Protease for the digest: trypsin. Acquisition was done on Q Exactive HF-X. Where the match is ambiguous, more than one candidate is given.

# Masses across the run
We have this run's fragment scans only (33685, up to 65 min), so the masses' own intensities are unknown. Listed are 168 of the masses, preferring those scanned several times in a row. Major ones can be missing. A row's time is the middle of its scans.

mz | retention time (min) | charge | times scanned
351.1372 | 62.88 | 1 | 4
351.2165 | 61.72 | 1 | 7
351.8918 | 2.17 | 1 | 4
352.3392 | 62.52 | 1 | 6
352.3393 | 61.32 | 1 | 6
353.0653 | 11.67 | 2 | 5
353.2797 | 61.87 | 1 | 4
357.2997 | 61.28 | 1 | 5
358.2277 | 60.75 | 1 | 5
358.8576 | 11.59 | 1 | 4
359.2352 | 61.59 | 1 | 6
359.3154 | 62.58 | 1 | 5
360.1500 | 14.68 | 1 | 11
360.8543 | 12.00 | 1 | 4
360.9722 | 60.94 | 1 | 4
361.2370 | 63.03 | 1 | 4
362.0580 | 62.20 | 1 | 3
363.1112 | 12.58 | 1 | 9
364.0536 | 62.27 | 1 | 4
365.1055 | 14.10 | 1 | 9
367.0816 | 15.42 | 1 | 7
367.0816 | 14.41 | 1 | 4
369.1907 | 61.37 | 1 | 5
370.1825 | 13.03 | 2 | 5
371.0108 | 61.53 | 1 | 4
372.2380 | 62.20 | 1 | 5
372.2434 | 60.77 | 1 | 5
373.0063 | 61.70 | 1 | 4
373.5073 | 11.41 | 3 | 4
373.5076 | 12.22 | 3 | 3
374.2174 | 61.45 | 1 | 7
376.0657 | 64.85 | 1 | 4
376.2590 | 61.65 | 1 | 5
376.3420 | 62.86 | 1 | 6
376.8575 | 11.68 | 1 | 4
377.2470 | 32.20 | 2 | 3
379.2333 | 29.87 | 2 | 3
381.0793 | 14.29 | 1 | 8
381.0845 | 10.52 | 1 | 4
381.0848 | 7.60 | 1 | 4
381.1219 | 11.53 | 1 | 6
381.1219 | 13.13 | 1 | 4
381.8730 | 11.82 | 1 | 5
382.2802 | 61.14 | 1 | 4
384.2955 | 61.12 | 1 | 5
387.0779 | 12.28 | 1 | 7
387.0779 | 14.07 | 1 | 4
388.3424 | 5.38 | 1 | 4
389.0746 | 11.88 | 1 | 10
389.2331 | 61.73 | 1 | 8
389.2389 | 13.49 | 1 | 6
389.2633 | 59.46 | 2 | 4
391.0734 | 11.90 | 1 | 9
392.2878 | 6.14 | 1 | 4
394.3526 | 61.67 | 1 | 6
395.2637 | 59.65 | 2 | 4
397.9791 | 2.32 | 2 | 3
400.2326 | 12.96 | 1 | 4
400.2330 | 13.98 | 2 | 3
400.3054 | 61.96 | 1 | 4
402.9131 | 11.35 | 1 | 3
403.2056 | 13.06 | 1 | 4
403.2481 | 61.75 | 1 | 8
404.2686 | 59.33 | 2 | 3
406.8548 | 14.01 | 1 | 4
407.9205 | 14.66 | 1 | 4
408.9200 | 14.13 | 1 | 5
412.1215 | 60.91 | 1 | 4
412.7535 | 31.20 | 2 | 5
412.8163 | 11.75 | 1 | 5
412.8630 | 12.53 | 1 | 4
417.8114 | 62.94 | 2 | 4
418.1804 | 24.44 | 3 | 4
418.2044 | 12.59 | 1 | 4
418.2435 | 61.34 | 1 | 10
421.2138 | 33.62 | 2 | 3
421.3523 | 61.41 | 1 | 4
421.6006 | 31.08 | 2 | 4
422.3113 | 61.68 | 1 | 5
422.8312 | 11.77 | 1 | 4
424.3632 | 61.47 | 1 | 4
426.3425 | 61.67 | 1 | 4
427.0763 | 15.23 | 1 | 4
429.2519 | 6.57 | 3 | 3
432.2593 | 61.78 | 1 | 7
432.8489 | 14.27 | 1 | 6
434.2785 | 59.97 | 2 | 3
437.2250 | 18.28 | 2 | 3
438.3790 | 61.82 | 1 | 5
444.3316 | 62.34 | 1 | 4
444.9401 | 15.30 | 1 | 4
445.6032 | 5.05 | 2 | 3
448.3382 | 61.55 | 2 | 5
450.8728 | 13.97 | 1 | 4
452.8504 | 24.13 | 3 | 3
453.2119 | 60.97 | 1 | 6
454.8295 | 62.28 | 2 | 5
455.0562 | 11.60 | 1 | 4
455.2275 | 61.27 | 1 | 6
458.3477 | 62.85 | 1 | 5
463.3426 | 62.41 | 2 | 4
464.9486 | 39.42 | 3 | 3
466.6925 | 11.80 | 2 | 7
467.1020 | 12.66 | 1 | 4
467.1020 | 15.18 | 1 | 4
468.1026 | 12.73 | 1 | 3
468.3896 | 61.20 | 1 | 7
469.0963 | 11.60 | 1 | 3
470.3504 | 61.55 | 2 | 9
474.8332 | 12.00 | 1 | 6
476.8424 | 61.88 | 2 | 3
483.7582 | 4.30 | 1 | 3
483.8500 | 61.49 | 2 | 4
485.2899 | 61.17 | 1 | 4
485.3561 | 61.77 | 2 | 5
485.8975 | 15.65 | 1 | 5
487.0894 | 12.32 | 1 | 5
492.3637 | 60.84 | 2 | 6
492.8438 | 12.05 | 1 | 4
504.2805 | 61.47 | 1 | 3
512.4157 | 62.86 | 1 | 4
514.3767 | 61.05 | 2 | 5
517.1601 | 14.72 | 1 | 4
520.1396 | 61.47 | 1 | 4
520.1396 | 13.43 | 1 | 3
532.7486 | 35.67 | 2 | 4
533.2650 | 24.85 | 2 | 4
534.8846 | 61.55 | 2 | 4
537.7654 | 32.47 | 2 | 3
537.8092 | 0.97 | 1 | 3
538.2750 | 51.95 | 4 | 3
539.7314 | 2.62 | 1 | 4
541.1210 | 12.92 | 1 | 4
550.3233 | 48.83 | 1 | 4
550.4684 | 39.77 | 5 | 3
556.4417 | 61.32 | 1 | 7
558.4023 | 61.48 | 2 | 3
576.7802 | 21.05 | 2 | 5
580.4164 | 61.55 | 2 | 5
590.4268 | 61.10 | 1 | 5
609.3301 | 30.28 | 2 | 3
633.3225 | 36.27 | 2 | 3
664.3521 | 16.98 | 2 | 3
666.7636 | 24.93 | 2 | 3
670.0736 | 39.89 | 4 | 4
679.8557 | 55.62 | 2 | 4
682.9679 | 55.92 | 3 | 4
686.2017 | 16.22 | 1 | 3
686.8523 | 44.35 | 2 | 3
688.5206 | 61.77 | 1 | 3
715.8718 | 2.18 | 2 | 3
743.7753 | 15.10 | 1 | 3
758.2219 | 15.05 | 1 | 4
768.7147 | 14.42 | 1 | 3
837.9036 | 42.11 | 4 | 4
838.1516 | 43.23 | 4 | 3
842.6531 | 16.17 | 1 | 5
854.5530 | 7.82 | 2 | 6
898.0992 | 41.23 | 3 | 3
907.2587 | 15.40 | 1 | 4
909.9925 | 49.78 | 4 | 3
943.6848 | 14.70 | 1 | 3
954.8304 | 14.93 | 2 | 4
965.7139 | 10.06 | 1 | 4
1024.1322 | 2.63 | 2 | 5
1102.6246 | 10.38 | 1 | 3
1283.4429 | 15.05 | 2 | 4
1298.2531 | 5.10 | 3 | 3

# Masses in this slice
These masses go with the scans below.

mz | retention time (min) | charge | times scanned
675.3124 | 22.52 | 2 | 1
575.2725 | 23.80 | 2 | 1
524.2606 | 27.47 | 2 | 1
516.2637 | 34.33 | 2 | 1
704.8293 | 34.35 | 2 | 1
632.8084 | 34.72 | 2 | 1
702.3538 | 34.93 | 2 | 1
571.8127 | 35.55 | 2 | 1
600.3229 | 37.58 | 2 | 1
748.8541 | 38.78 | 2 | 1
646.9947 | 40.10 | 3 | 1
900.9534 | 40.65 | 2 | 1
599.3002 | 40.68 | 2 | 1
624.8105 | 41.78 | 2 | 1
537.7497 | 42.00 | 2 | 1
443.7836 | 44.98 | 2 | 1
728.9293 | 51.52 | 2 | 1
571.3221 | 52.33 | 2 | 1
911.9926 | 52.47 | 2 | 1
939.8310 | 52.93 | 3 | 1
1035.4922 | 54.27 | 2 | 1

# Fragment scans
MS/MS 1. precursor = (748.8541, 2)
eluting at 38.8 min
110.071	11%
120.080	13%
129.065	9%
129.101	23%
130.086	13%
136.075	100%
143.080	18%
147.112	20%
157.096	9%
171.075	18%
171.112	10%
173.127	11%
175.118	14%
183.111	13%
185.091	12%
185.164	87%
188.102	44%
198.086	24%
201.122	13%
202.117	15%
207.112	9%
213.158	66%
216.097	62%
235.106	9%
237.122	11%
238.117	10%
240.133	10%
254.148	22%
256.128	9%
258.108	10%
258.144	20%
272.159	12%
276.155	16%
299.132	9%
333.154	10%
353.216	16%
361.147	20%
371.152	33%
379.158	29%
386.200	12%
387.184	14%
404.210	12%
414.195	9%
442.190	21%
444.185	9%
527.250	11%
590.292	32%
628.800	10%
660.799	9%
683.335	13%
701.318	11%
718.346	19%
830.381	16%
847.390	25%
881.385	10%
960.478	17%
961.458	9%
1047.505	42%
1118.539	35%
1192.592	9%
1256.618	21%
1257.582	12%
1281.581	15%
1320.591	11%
Identified fragments: [(147.112, "y1"), (276.155, "y2"), (404.210, "y3"), (590.292, "y4"), (718.346, "y5"), (847.390, "y6"), (960.478, "y7"), (1047.505, "y8"), (1118.539, "y9"), (216.097, "b2"), (379.158, "b3"), (129.101, "y1-H2O"), (130.086, "y1-NH3"), (258.144, "y2-H2O"), (386.200, "y3-H2O"), (387.184, "y3-NH3"), (701.318, "y5-NH3"), (198.086, "b2-H2O"), (361.147, "b3-H2O"), (188.102, "a2"), (173.127, "int SL-CO"), (183.111, "int SL-H2O"), (201.122, "int SL"), (207.112, "int YA-CO"), (235.106, "int YA"), (254.148, "int ASL-H2O"), (258.108, "int EQ"), (272.159, "int ASL"), (444.185, "int EQW"), (136.075, "immonium Y")]
Match: NTYASLEQWQEK
Est. probability: 0.99

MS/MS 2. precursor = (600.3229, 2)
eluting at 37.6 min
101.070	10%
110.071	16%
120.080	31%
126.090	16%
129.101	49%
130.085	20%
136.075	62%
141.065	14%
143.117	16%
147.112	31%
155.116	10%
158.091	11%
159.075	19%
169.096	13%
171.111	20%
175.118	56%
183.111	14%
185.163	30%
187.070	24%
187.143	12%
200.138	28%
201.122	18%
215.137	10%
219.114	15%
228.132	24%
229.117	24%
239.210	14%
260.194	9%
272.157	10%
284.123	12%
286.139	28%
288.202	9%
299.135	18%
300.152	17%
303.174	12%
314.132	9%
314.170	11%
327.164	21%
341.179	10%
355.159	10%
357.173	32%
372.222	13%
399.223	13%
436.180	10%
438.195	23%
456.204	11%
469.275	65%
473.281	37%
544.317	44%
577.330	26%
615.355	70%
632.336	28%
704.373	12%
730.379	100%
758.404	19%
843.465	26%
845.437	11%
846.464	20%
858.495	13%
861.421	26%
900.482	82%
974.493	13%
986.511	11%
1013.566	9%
Identified fragments: [(175.118, "y1"), (303.174, "y2"), (473.281, "y4"), (544.317, "y5"), (615.355, "y6"), (730.379, "y7"), (843.465, "y8"), (900.482, "y9"), (1013.566, "y10"), (187.070, "b2"), (300.152, "b3"), (357.173, "b4"), (158.091, "y1-NH3"), (159.075, "a2"), (272.157, "a3"), (286.139, "int DLG"), (399.223, "int DLGL"), (101.070, "immonium Q")]
Match: ADLGLDAAGIQR
Est. probability: 0.99

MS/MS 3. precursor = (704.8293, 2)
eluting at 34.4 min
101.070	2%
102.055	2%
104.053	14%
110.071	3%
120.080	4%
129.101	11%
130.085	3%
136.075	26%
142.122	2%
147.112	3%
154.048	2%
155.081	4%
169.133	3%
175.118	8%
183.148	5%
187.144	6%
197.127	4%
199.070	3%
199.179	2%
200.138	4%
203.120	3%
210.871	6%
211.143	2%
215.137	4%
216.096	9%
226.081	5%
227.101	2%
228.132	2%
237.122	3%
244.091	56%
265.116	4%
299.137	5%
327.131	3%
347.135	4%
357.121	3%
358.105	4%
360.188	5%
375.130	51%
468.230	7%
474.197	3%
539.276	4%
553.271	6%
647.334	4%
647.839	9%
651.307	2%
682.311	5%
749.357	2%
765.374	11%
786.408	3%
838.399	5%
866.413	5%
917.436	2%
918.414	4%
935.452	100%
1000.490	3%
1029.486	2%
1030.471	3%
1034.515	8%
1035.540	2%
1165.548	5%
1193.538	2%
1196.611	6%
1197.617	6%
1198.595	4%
Identified fragments: [(175.118, "y1"), (553.271, "y5"), (682.311, "y6"), (838.399, "y8"), (935.452, "y9"), (468.230, "y9^2"), (1034.515, "y10"), (1165.548, "y11"), (244.091, "b2"), (375.130, "b3"), (474.197, "b4"), (917.436, "y9-H2O"), (226.081, "b2-H2O"), (357.121, "b3-H2O"), (358.105, "b3-NH3"), (216.096, "a2"), (347.135, "a3"), (155.081, "int PG"), (169.133, "int VP-CO"), (197.127, "int VP"), (237.122, "int YT-CO"), (265.116, "int YT"), (102.055, "immonium E"), (104.053, "immonium M"), (136.075, "immonium Y")]
Match: NEMVPGVEGGYTR
Est. probability: 0.99

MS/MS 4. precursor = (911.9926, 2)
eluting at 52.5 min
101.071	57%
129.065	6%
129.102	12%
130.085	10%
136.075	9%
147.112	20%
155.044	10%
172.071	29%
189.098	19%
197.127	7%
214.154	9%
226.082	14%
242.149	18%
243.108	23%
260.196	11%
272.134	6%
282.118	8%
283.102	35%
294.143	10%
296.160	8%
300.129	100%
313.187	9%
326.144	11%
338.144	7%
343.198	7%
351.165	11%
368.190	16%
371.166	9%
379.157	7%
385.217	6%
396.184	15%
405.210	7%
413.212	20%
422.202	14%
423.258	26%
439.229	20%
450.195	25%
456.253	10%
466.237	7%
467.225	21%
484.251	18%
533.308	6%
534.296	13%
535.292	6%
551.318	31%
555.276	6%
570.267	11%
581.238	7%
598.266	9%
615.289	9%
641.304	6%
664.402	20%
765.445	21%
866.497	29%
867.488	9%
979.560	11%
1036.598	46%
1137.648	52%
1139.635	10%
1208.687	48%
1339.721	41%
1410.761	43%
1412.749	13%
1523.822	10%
Identified fragments: [(147.112, "y1"), (260.196, "y2"), (423.258, "y3"), (551.318, "y4"), (664.402, "y5"), (765.445, "y6"), (866.497, "y7"), (1036.598, "y9"), (1137.648, "y10"), (1208.687, "y11"), (1339.721, "y12"), (1410.761, "y13"), (172.071, "b2"), (300.129, "b3"), (413.212, "b4"), (484.251, "b5"), (615.289, "b6"), (129.102, "y1-H2O"), (130.085, "y1-NH3"), (533.308, "y4-H2O"), (534.296, "y4-NH3"), (155.044, "b2-NH3"), (282.118, "b3-H2O"), (283.102, "b3-NH3"), (396.184, "b4-NH3"), (466.237, "b5-H2O"), (467.225, "b5-NH3"), (598.266, "b6-NH3"), (272.134, "a3"), (385.217, "a4"), (456.253, "a5"), (214.154, "int QL-CO"), (242.149, "int QL"), (243.108, "int NQ"), (313.187, "int QLA"), (343.198, "int TLQ"), (405.210, "int LQY"), (101.071, "immonium Q"), (136.075, "immonium Y")]
Match: GNQLAMATGLTTLQYLK
Est. probability: 0.99

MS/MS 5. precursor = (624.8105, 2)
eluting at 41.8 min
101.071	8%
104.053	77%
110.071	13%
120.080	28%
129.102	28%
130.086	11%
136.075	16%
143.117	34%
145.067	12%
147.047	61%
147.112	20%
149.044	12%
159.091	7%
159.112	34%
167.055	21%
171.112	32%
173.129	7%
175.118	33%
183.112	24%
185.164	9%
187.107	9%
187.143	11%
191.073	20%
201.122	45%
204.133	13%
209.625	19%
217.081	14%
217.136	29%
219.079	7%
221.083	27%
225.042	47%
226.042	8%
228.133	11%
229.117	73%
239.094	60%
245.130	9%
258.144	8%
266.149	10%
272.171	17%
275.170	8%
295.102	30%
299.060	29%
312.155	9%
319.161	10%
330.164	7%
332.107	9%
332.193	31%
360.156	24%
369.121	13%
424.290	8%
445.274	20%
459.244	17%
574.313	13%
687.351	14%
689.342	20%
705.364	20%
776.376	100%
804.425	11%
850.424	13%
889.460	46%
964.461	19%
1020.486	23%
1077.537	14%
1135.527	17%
Identified fragments: [(147.112, "y1"), (275.170, "y2"), (332.193, "y3"), (445.274, "y4"), (574.313, "y5"), (689.342, "y6"), (776.376, "y7"), (889.460, "y8"), (1020.486, "y9"), (1135.527, "y10"), (229.117, "b2"), (360.156, "b3"), (129.102, "y1-H2O"), (130.086, "y1-NH3"), (258.144, "y2-NH3"), (201.122, "a2"), (332.107, "int SDE"), (101.071, "immonium Q"), (104.053, "immonium M")]
Match: LDMLSDELGQK
Est. probability: 0.99

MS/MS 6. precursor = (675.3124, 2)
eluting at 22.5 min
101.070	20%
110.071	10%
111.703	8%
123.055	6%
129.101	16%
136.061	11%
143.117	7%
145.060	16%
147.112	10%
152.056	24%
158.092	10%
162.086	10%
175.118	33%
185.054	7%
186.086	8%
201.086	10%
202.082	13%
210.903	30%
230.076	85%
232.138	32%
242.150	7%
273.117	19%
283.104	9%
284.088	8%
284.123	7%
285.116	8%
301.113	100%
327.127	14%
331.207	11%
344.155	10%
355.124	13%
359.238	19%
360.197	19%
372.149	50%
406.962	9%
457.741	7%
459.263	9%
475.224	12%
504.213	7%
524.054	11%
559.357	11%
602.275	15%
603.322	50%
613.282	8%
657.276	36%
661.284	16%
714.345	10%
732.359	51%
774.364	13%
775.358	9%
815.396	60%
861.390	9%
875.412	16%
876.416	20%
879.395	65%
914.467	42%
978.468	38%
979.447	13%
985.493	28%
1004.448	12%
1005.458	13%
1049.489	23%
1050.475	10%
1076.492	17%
Identified fragments: [(175.118, "y1"), (232.138, "y2"), (331.207, "y3"), (459.263, "y4"), (603.322, "y6"), (732.359, "y7"), (879.395, "y8"), (978.468, "y9"), (1049.489, "y10"), (230.076, "b2"), (301.113, "b3"), (372.149, "b4"), (158.092, "y1-NH3"), (714.345, "y7-H2O"), (815.396, "y8-CH4SO"), (861.390, "y8-H2O"), (914.467, "y9-CH4SO"), (283.104, "b3-H2O"), (284.088, "b3-NH3"), (355.124, "b4-NH3"), (202.082, "a2"), (273.117, "a3"), (344.155, "a4"), (145.060, "int GS"), (186.086, "int NA"), (242.150, "int AAV"), (101.070, "immonium Q")]
Match: DNAAVM(+15.99)EGSQVGR
Est. probability: 0.99

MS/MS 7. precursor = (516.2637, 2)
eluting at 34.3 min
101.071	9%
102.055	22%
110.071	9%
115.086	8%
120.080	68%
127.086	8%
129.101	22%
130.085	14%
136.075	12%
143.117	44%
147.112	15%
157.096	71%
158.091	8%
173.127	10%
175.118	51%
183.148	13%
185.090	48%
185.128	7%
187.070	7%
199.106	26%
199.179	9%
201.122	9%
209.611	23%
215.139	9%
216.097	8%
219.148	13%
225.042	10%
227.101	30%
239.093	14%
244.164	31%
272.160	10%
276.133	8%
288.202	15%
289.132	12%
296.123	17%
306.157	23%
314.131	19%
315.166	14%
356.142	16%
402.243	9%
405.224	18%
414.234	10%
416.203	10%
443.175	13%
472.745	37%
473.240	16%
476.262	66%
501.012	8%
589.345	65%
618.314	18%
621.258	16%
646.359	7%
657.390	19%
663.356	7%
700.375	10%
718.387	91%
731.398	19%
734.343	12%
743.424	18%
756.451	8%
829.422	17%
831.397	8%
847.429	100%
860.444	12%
Identified fragments: [(175.118, "y1"), (306.157, "y2"), (405.224, "y3"), (476.262, "y4"), (589.345, "y5"), (718.387, "y6"), (847.429, "y7"), (472.745, "y8^2"), (185.090, "b2"), (314.131, "b3"), (443.175, "b4"), (158.091, "y1-NH3"), (289.132, "y2-NH3"), (700.375, "y6-H2O"), (829.422, "y7-H2O"), (296.123, "b3-H2O"), (157.096, "a2"), (185.128, "int LA"), (199.106, "int PE-CO"), (227.101, "int PE"), (356.142, "int PEE"), (102.055, "immonium E")]
Match: SPEELAVMR
Est. probability: 0.99

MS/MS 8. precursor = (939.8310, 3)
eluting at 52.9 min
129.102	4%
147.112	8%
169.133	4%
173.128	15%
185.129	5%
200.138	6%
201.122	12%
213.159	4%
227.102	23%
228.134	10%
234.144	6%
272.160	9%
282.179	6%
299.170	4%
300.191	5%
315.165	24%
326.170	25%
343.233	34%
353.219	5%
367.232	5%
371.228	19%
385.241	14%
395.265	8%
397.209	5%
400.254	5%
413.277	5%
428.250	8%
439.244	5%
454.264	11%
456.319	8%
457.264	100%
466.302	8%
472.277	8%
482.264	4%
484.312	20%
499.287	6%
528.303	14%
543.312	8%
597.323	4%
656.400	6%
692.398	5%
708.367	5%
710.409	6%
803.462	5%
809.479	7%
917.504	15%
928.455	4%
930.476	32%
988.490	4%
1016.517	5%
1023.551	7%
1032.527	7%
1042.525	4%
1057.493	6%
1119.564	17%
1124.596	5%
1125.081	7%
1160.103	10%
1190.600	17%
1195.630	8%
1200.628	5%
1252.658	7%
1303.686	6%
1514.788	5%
Identified fragments: [(147.112, "y1"), (343.233, "y3"), (472.277, "y4"), (543.312, "y5"), (272.160, "y5^2"), (656.400, "y6"), (803.462, "y7"), (917.504, "y9"), (1032.527, "y10"), (1119.564, "y11"), (1190.600, "y12"), (1303.686, "y13"), (1023.551, "y19^2"), (1160.103, "y22^2"), (1195.630, "y23^2"), (201.122, "b2"), (315.165, "b3"), (428.250, "b4"), (499.287, "b5"), (1042.525, "b10"), (1252.658, "b12"), (708.367, "b13^2"), (1514.788, "b14"), (129.102, "y1-H2O"), (454.264, "y4-H2O"), (482.264, "b5-NH3"), (173.128, "a2"), (400.254, "a4"), (299.170, "int NLA"), (326.170, "int EPV"), (371.228, "int VIAS"), (397.209, "int AEPV")]
Match: SLNLAASDNRPLYVIASDGGFLAEPVK
Est. probability: 0.99

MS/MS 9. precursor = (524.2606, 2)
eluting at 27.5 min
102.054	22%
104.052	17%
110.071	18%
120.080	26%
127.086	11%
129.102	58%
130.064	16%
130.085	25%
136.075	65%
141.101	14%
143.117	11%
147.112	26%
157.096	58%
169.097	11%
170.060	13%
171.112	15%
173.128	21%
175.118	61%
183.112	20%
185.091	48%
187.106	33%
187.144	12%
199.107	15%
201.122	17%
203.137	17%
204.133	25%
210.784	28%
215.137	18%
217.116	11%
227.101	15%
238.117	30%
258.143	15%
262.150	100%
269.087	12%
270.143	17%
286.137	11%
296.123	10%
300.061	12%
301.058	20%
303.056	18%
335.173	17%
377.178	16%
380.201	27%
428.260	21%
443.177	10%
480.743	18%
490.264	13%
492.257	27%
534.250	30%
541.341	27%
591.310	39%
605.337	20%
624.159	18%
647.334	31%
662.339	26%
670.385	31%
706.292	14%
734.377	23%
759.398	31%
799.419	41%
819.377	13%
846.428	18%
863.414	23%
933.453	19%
Against scan 7, this peptide measures about 15.99 Da heavier. The peaks in common include that scan's b2, b4 and y1. Moved by the same mass, divided by the ion's charge: scan 7's y4 to 492.257, y5 to 605.337, y6 to 734.377, y7 to 863.414, y8^2 to 480.743.
Identified fragments: [(175.118, "y1"), (492.257, "y4"), (605.337, "y5"), (734.377, "y6"), (863.414, "y7"), (480.743, "y8^2"), (185.091, "b2"), (443.177, "b4"), (428.260, "y4-CH4SO"), (238.117, "y4-NH3^2"), (541.341, "y5-CH4SO"), (670.385, "y6-CH4SO"), (296.123, "b3-H2O"), (157.096, "a2"), (286.137, "a3"), (102.054, "immonium E"), (104.052, "immonium M")]
Match: SPEELAVM(+15.99)R
Est. probability: 0.99

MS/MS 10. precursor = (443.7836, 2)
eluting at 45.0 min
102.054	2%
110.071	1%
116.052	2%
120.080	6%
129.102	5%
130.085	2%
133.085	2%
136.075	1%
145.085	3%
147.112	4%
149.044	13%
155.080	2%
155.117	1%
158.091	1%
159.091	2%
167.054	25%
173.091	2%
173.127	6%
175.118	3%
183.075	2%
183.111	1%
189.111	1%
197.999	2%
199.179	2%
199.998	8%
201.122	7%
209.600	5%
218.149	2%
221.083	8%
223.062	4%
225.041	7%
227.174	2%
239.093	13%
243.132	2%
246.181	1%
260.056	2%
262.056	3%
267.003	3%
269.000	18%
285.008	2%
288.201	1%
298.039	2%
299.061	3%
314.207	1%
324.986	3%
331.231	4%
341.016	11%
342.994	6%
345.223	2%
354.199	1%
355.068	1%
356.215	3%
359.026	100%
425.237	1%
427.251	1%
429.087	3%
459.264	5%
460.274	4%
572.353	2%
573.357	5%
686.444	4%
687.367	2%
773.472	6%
Identified fragments: [(147.112, "y1"), (218.149, "y2"), (331.231, "y3"), (460.274, "y4"), (573.357, "y5"), (686.444, "y6"), (773.472, "y7"), (201.122, "b2"), (314.207, "b3"), (129.102, "y1-H2O"), (130.085, "y1-NH3"), (183.111, "b2-H2O"), (173.127, "a2"), (102.054, "immonium E")]
Match: LSLIELAK
Est. probability: 0.90

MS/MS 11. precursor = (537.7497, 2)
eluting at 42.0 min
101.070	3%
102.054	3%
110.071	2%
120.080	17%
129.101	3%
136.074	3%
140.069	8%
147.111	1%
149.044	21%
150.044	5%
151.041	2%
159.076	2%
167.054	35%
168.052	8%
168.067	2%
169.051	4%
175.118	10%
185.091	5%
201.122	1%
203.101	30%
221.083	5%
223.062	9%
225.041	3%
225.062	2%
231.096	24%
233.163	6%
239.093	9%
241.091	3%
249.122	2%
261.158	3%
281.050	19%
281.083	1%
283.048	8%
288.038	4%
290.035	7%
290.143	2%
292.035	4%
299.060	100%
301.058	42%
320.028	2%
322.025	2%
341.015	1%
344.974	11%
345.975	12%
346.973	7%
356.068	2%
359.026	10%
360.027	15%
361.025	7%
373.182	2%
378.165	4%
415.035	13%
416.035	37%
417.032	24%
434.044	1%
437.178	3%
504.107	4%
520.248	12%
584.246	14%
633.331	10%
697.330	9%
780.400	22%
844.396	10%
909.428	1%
Identified fragments: [(175.118, "y1"), (290.143, "y2"), (437.178, "y3"), (584.246, "y4"), (697.330, "y5"), (844.396, "y6"), (231.096, "b2"), (378.165, "b3"), (373.182, "y3-CH4SO"), (520.248, "y4-CH4SO"), (633.331, "y5-CH4SO"), (780.400, "y6-CH4SO"), (203.101, "a2"), (102.054, "immonium E"), (120.080, "immonium F")]
Match: TEFLFM(+15.99)DR
Est. probability: 0.99

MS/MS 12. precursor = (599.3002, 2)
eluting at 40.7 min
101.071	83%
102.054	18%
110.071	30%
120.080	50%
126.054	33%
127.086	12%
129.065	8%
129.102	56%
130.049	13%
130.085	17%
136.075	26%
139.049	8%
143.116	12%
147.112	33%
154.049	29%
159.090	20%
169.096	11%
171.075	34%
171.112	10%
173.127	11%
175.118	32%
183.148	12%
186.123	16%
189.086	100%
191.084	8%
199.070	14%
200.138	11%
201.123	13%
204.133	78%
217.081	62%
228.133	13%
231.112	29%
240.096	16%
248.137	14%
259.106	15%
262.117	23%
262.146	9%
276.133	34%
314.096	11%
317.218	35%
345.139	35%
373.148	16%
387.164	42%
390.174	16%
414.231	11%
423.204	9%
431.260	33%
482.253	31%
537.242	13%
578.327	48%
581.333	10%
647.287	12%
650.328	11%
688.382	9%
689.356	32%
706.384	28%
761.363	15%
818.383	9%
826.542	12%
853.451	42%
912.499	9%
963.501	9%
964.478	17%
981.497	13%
Identified fragments: [(147.112, "y1"), (204.133, "y2"), (317.218, "y3"), (431.260, "y4"), (578.327, "y5"), (706.384, "y6"), (853.451, "y7"), (217.081, "b2"), (345.139, "b3"), (129.102, "y1-H2O"), (130.085, "y1-NH3"), (186.123, "y2-H2O"), (414.231, "y4-NH3"), (689.356, "y6-NH3"), (964.478, "y8-NH3"), (199.070, "b2-H2O"), (189.086, "a2"), (143.116, "int IG-CO"), (171.112, "int IG"), (200.138, "int NI-CO"), (228.133, "int NI"), (248.137, "int QF-CO"), (262.117, "int FN"), (276.133, "int QF"), (390.174, "int QFN"), (423.204, "int FQF"), (537.242, "int FQFN"), (101.071, "immonium Q"), (102.054, "immonium E"), (120.080, "immonium F")]
Match: SEQFQFNIGK
Est. probability: 0.99

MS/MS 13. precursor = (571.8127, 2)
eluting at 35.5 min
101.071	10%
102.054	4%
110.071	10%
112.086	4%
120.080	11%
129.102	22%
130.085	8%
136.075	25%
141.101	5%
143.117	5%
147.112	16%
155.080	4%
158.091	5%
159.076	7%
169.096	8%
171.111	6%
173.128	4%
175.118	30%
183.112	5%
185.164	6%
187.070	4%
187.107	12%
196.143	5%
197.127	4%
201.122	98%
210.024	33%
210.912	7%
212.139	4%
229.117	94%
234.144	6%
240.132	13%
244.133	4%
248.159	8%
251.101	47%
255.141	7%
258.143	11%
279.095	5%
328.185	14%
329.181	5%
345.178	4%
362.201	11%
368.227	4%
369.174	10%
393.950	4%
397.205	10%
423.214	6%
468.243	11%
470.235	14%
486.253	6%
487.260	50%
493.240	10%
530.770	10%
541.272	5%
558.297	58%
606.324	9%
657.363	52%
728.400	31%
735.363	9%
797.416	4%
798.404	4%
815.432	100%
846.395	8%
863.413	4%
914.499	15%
Identified fragments: [(175.118, "y1"), (487.260, "y4"), (558.297, "y5"), (657.363, "y6"), (329.181, "y6^2"), (728.400, "y7"), (815.432, "y8"), (914.499, "y9"), (229.117, "b2"), (328.185, "b3"), (486.253, "b5"), (158.091, "y1-NH3"), (470.235, "y4-NH3"), (541.272, "y5-NH3"), (797.416, "y8-H2O"), (798.404, "y8-NH3"), (397.205, "b4-H2O"), (468.243, "b5-H2O"), (201.122, "a2"), (141.101, "int AP-CO"), (143.117, "int AV-CO"), (159.076, "int SA"), (169.096, "int AP"), (171.111, "int AV"), (187.107, "int VS"), (240.132, "int VSA-H2O"), (258.143, "int VSA"), (112.086, "immonium R-NH3")]
Match: DLVSAVAPTNR
Est. probability: 0.99
Likely co-fragmented peptide: DYQELMNTK/2 at m/z 571.26, with y1 147.112, y2 248.159, b2 279.095, y3 362.201, y4 493.240, y5 606.324, y6 735.363

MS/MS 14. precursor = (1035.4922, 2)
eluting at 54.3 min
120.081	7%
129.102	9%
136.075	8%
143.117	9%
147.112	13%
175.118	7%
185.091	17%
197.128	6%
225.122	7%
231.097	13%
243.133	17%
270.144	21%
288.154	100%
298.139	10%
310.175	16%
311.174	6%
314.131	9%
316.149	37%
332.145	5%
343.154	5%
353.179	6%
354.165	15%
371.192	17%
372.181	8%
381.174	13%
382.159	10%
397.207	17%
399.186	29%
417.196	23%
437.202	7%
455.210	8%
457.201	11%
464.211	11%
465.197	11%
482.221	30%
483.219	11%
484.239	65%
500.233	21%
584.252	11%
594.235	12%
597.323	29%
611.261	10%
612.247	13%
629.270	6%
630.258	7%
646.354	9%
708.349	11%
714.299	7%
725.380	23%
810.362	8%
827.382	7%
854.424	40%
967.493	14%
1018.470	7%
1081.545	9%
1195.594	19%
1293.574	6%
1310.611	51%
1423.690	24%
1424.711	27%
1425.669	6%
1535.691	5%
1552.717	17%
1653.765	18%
Identified fragments: no ion series assigned
Match: none found

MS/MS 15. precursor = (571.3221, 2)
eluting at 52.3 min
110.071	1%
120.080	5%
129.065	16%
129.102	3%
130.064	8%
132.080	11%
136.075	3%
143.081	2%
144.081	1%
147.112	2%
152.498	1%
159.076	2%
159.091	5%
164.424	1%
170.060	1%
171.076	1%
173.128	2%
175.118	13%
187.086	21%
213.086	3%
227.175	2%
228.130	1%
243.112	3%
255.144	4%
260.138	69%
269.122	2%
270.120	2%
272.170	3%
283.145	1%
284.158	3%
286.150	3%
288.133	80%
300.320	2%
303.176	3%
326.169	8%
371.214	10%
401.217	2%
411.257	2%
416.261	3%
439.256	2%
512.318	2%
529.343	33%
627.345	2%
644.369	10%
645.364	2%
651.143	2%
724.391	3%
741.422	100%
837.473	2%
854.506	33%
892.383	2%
Identified fragments: [(175.118, "y1"), (303.176, "y2"), (416.261, "y3"), (529.343, "y4"), (644.369, "y5"), (741.422, "y6"), (371.214, "y6^2"), (854.506, "y7"), (288.133, "b2"), (401.217, "b3"), (286.150, "y2-NH3"), (512.318, "y4-NH3"), (627.345, "y5-NH3"), (724.391, "y6-NH3"), (837.473, "y7-NH3"), (270.120, "b2-H2O"), (260.138, "a2"), (213.086, "int PD"), (227.175, "int LL"), (326.169, "int LPD"), (439.256, "int LPDL"), (159.091, "immonium W")]
Match: TWLPDLLQR
Est. probability: 0.99

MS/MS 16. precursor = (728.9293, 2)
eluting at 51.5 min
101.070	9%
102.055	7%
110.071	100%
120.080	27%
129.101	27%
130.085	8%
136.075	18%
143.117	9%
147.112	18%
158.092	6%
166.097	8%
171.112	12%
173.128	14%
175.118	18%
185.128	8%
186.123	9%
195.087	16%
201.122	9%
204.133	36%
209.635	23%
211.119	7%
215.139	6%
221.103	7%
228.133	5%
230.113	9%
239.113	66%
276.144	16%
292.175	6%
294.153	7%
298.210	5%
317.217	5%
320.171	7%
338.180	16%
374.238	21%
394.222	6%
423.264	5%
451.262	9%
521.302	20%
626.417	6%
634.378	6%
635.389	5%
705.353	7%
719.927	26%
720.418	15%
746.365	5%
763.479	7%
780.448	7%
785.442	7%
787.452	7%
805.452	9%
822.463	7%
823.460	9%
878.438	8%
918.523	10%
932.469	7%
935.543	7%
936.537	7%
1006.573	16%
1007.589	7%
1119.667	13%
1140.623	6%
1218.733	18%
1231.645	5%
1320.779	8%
Identified fragments: [(147.112, "y1"), (204.133, "y2"), (317.217, "y3"), (374.238, "y4"), (521.302, "y5"), (634.378, "y6"), (822.463, "y8"), (935.543, "y9"), (1006.573, "y10"), (1119.667, "y11"), (1218.733, "y12"), (239.113, "b2"), (338.180, "b3"), (451.262, "b4"), (635.389, "b6"), (823.460, "b8"), (936.537, "b9"), (1140.623, "b11"), (129.101, "y1-H2O"), (130.085, "y1-NH3"), (186.123, "y2-H2O"), (221.103, "b2-H2O"), (320.171, "b3-H2O"), (805.452, "b8-H2O"), (918.523, "b9-H2O"), (211.119, "a2"), (719.927, "prec-H2O^2"), (720.418, "prec-NH3^2"), (143.117, "int GI-CO"), (171.112, "int GI"), (173.128, "int TV-CO"), (185.128, "int IA"), (201.122, "int TV"), (215.139, "int LT"), (228.133, "int GIG"), (298.210, "int IAL"), (110.071, "immonium H"), (120.080, "immonium F")]
Match: HTVIALTSIFGIGK
Est. probability: 0.99

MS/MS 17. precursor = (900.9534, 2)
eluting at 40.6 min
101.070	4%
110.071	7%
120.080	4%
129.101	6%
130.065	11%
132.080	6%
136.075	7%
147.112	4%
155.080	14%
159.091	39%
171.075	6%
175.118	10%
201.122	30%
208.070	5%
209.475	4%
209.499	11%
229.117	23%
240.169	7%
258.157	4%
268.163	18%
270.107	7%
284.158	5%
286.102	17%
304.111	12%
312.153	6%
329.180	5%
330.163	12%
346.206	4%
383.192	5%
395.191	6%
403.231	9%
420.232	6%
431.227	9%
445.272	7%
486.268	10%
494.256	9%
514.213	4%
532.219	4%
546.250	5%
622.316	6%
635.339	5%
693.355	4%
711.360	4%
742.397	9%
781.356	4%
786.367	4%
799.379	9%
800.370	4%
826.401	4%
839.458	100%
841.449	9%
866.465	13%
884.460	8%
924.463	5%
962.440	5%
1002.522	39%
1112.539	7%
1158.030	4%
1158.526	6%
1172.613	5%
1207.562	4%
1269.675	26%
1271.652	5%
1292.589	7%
Identified fragments: no ion series assigned
Match: none found

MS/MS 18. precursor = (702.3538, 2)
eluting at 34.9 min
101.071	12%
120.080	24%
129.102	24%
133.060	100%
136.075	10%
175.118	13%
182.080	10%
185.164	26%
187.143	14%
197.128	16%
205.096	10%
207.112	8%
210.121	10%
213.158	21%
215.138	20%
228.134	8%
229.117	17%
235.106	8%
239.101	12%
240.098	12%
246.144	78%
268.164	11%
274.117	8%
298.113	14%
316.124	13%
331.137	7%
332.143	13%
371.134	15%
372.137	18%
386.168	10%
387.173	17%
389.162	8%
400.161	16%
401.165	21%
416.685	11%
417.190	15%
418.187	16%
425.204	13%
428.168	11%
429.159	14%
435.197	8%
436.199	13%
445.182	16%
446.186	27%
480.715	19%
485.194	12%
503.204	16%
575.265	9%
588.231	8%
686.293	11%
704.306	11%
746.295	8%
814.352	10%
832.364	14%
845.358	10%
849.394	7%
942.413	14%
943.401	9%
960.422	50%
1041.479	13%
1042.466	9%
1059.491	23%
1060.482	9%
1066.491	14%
Identified fragments: [(133.060, "y1"), (246.144, "y2"), (215.138, "b2"), (575.265, "b6"), (704.306, "b7"), (832.364, "b8"), (960.422, "b9"), (1059.491, "b10"), (228.134, "y2-H2O"), (229.117, "y2-NH3"), (197.128, "b2-H2O"), (268.164, "b3-H2O"), (686.293, "b7-H2O"), (814.352, "b8-H2O"), (942.413, "b9-H2O"), (943.401, "b9-NH3"), (1041.479, "b10-H2O"), (1042.466, "b10-NH3"), (187.143, "a2"), (185.164, "int VI-CO"), (213.158, "int VI"), (386.168, "int EQQ"), (101.071, "immonium Q")]
Match: LTASSDEQQVVIN
Est. probability: 0.99

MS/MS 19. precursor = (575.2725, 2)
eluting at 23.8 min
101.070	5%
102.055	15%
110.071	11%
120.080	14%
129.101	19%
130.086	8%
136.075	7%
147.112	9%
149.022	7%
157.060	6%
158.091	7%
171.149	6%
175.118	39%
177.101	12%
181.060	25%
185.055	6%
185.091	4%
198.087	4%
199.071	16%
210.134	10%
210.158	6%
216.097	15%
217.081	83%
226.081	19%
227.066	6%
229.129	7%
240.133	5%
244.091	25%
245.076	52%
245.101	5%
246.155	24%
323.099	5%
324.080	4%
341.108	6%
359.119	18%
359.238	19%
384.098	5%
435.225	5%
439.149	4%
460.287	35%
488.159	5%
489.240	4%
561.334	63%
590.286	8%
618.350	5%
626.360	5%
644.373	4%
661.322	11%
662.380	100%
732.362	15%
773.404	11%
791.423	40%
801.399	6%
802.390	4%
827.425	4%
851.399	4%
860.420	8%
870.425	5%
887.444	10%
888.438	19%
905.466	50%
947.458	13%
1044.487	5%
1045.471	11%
Identified fragments: [(175.118, "y1"), (246.155, "y2"), (359.238, "y3"), (460.287, "y4"), (561.334, "y5"), (662.380, "y6"), (791.423, "y7"), (905.466, "y8"), (245.076, "b2"), (359.119, "b3"), (488.159, "b4"), (158.091, "y1-NH3"), (229.129, "y2-NH3"), (644.373, "y6-H2O"), (888.438, "y8-NH3"), (227.066, "b2-H2O"), (341.108, "b3-H2O"), (217.081, "a2"), (216.097, "int EN-CO"), (226.081, "int EN-H2O"), (244.091, "int EN"), (102.055, "immonium E")]
Match: DENETTTLAR
Est. probability: 0.99

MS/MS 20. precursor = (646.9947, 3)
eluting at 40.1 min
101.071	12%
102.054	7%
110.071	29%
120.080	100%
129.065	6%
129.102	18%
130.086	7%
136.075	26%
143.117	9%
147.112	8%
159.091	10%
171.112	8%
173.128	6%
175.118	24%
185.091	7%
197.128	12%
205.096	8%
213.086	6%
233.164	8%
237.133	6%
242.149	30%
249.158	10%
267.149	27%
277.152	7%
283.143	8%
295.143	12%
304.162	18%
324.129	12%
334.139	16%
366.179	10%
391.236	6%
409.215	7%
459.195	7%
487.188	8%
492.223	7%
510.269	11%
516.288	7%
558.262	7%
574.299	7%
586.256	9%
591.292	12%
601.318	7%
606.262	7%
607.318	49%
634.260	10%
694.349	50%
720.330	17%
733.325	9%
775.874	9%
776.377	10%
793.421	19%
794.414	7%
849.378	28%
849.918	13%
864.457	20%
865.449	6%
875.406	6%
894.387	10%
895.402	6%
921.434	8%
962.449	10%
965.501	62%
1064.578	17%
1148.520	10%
Identified fragments: [(175.118, "y1"), (409.215, "y3"), (510.269, "y4"), (607.318, "y5"), (304.162, "y5^2"), (694.349, "y6"), (793.421, "y7"), (864.457, "y8"), (965.501, "y9"), (1064.578, "y10"), (601.318, "y11^2"), (775.874, "y14^2"), (129.065, "b2"), (242.149, "b3"), (875.406, "b8"), (720.330, "b7-H2O"), (101.071, "a2"), (143.117, "int GL-CO"), (171.112, "int GL"), (185.091, "int SP"), (237.133, "int HV"), (324.129, "int ADH"), (487.188, "int YADH"), (110.071, "immonium H"), (120.080, "immonium F"), (136.075, "immonium Y"), (776.377, "y14^2 iso1")]
Match: AGLFYADHVTAVSPTYAR
Est. probability: 0.99

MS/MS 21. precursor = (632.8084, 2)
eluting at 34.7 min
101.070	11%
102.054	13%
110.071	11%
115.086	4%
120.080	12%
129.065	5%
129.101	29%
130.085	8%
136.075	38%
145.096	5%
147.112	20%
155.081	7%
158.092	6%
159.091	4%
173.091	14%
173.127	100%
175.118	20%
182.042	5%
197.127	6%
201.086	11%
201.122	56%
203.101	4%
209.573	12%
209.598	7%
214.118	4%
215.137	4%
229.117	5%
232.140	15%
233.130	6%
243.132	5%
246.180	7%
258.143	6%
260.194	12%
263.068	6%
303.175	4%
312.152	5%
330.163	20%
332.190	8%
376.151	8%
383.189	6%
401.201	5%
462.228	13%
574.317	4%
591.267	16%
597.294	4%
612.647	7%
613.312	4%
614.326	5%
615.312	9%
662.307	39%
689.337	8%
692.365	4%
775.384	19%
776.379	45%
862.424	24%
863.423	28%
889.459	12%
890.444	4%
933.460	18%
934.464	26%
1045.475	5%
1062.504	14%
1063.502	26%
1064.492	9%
Against scan 5, the neutral mass is about 16.00 Da heavier. Recurring here: that scan's b2, y1, y3, y5, y6, y7 and y8. Shifted by that mass: that scan's b3 to 376.151.
Identified fragments: [(147.112, "y1"), (332.190, "y3"), (574.317, "y5"), (689.337, "y6"), (776.379, "y7"), (889.459, "y8"), (229.117, "b2"), (376.151, "b3"), (129.101, "y1-H2O"), (130.085, "y1-NH3"), (258.143, "y2-NH3"), (312.152, "b3-CH4SO"), (201.122, "a2"), (101.070, "immonium Q"), (102.054, "immonium E")]
Match: LDM(+15.99)LSDELGQK
Est. probability: 0.99

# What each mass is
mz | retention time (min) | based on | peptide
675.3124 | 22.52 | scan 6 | DNAAVM(+15.99)EGSQVGR
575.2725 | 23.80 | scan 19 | DENETTTLAR
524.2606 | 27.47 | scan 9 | SPEELAVM(+15.99)R
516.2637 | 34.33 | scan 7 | SPEELAVMR
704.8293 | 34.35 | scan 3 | NEMVPGVEGGYTR
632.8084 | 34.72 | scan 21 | LDM(+15.99)LSDELGQK
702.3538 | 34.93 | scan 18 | LTASSDEQQVVIN
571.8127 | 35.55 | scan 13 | DLVSAVAPTNR
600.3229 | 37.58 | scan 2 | ADLGLDAAGIQR
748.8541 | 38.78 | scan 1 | NTYASLEQWQEK
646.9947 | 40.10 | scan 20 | AGLFYADHVTAVSPTYAR
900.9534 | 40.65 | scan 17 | unknown
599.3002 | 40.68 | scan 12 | SEQFQFNIGK
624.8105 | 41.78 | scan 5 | LDMLSDELGQK
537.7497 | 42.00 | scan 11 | TEFLFM(+15.99)DR
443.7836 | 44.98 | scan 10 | LSLIELAK
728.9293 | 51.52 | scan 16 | HTVIALTSIFGIGK
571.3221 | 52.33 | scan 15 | TWLPDLLQR
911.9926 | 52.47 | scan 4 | GNQLAMATGLTTLQYLK
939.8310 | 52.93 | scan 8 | SLNLAASDNRPLYVIASDGGFLAEPVK
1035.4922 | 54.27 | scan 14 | unknown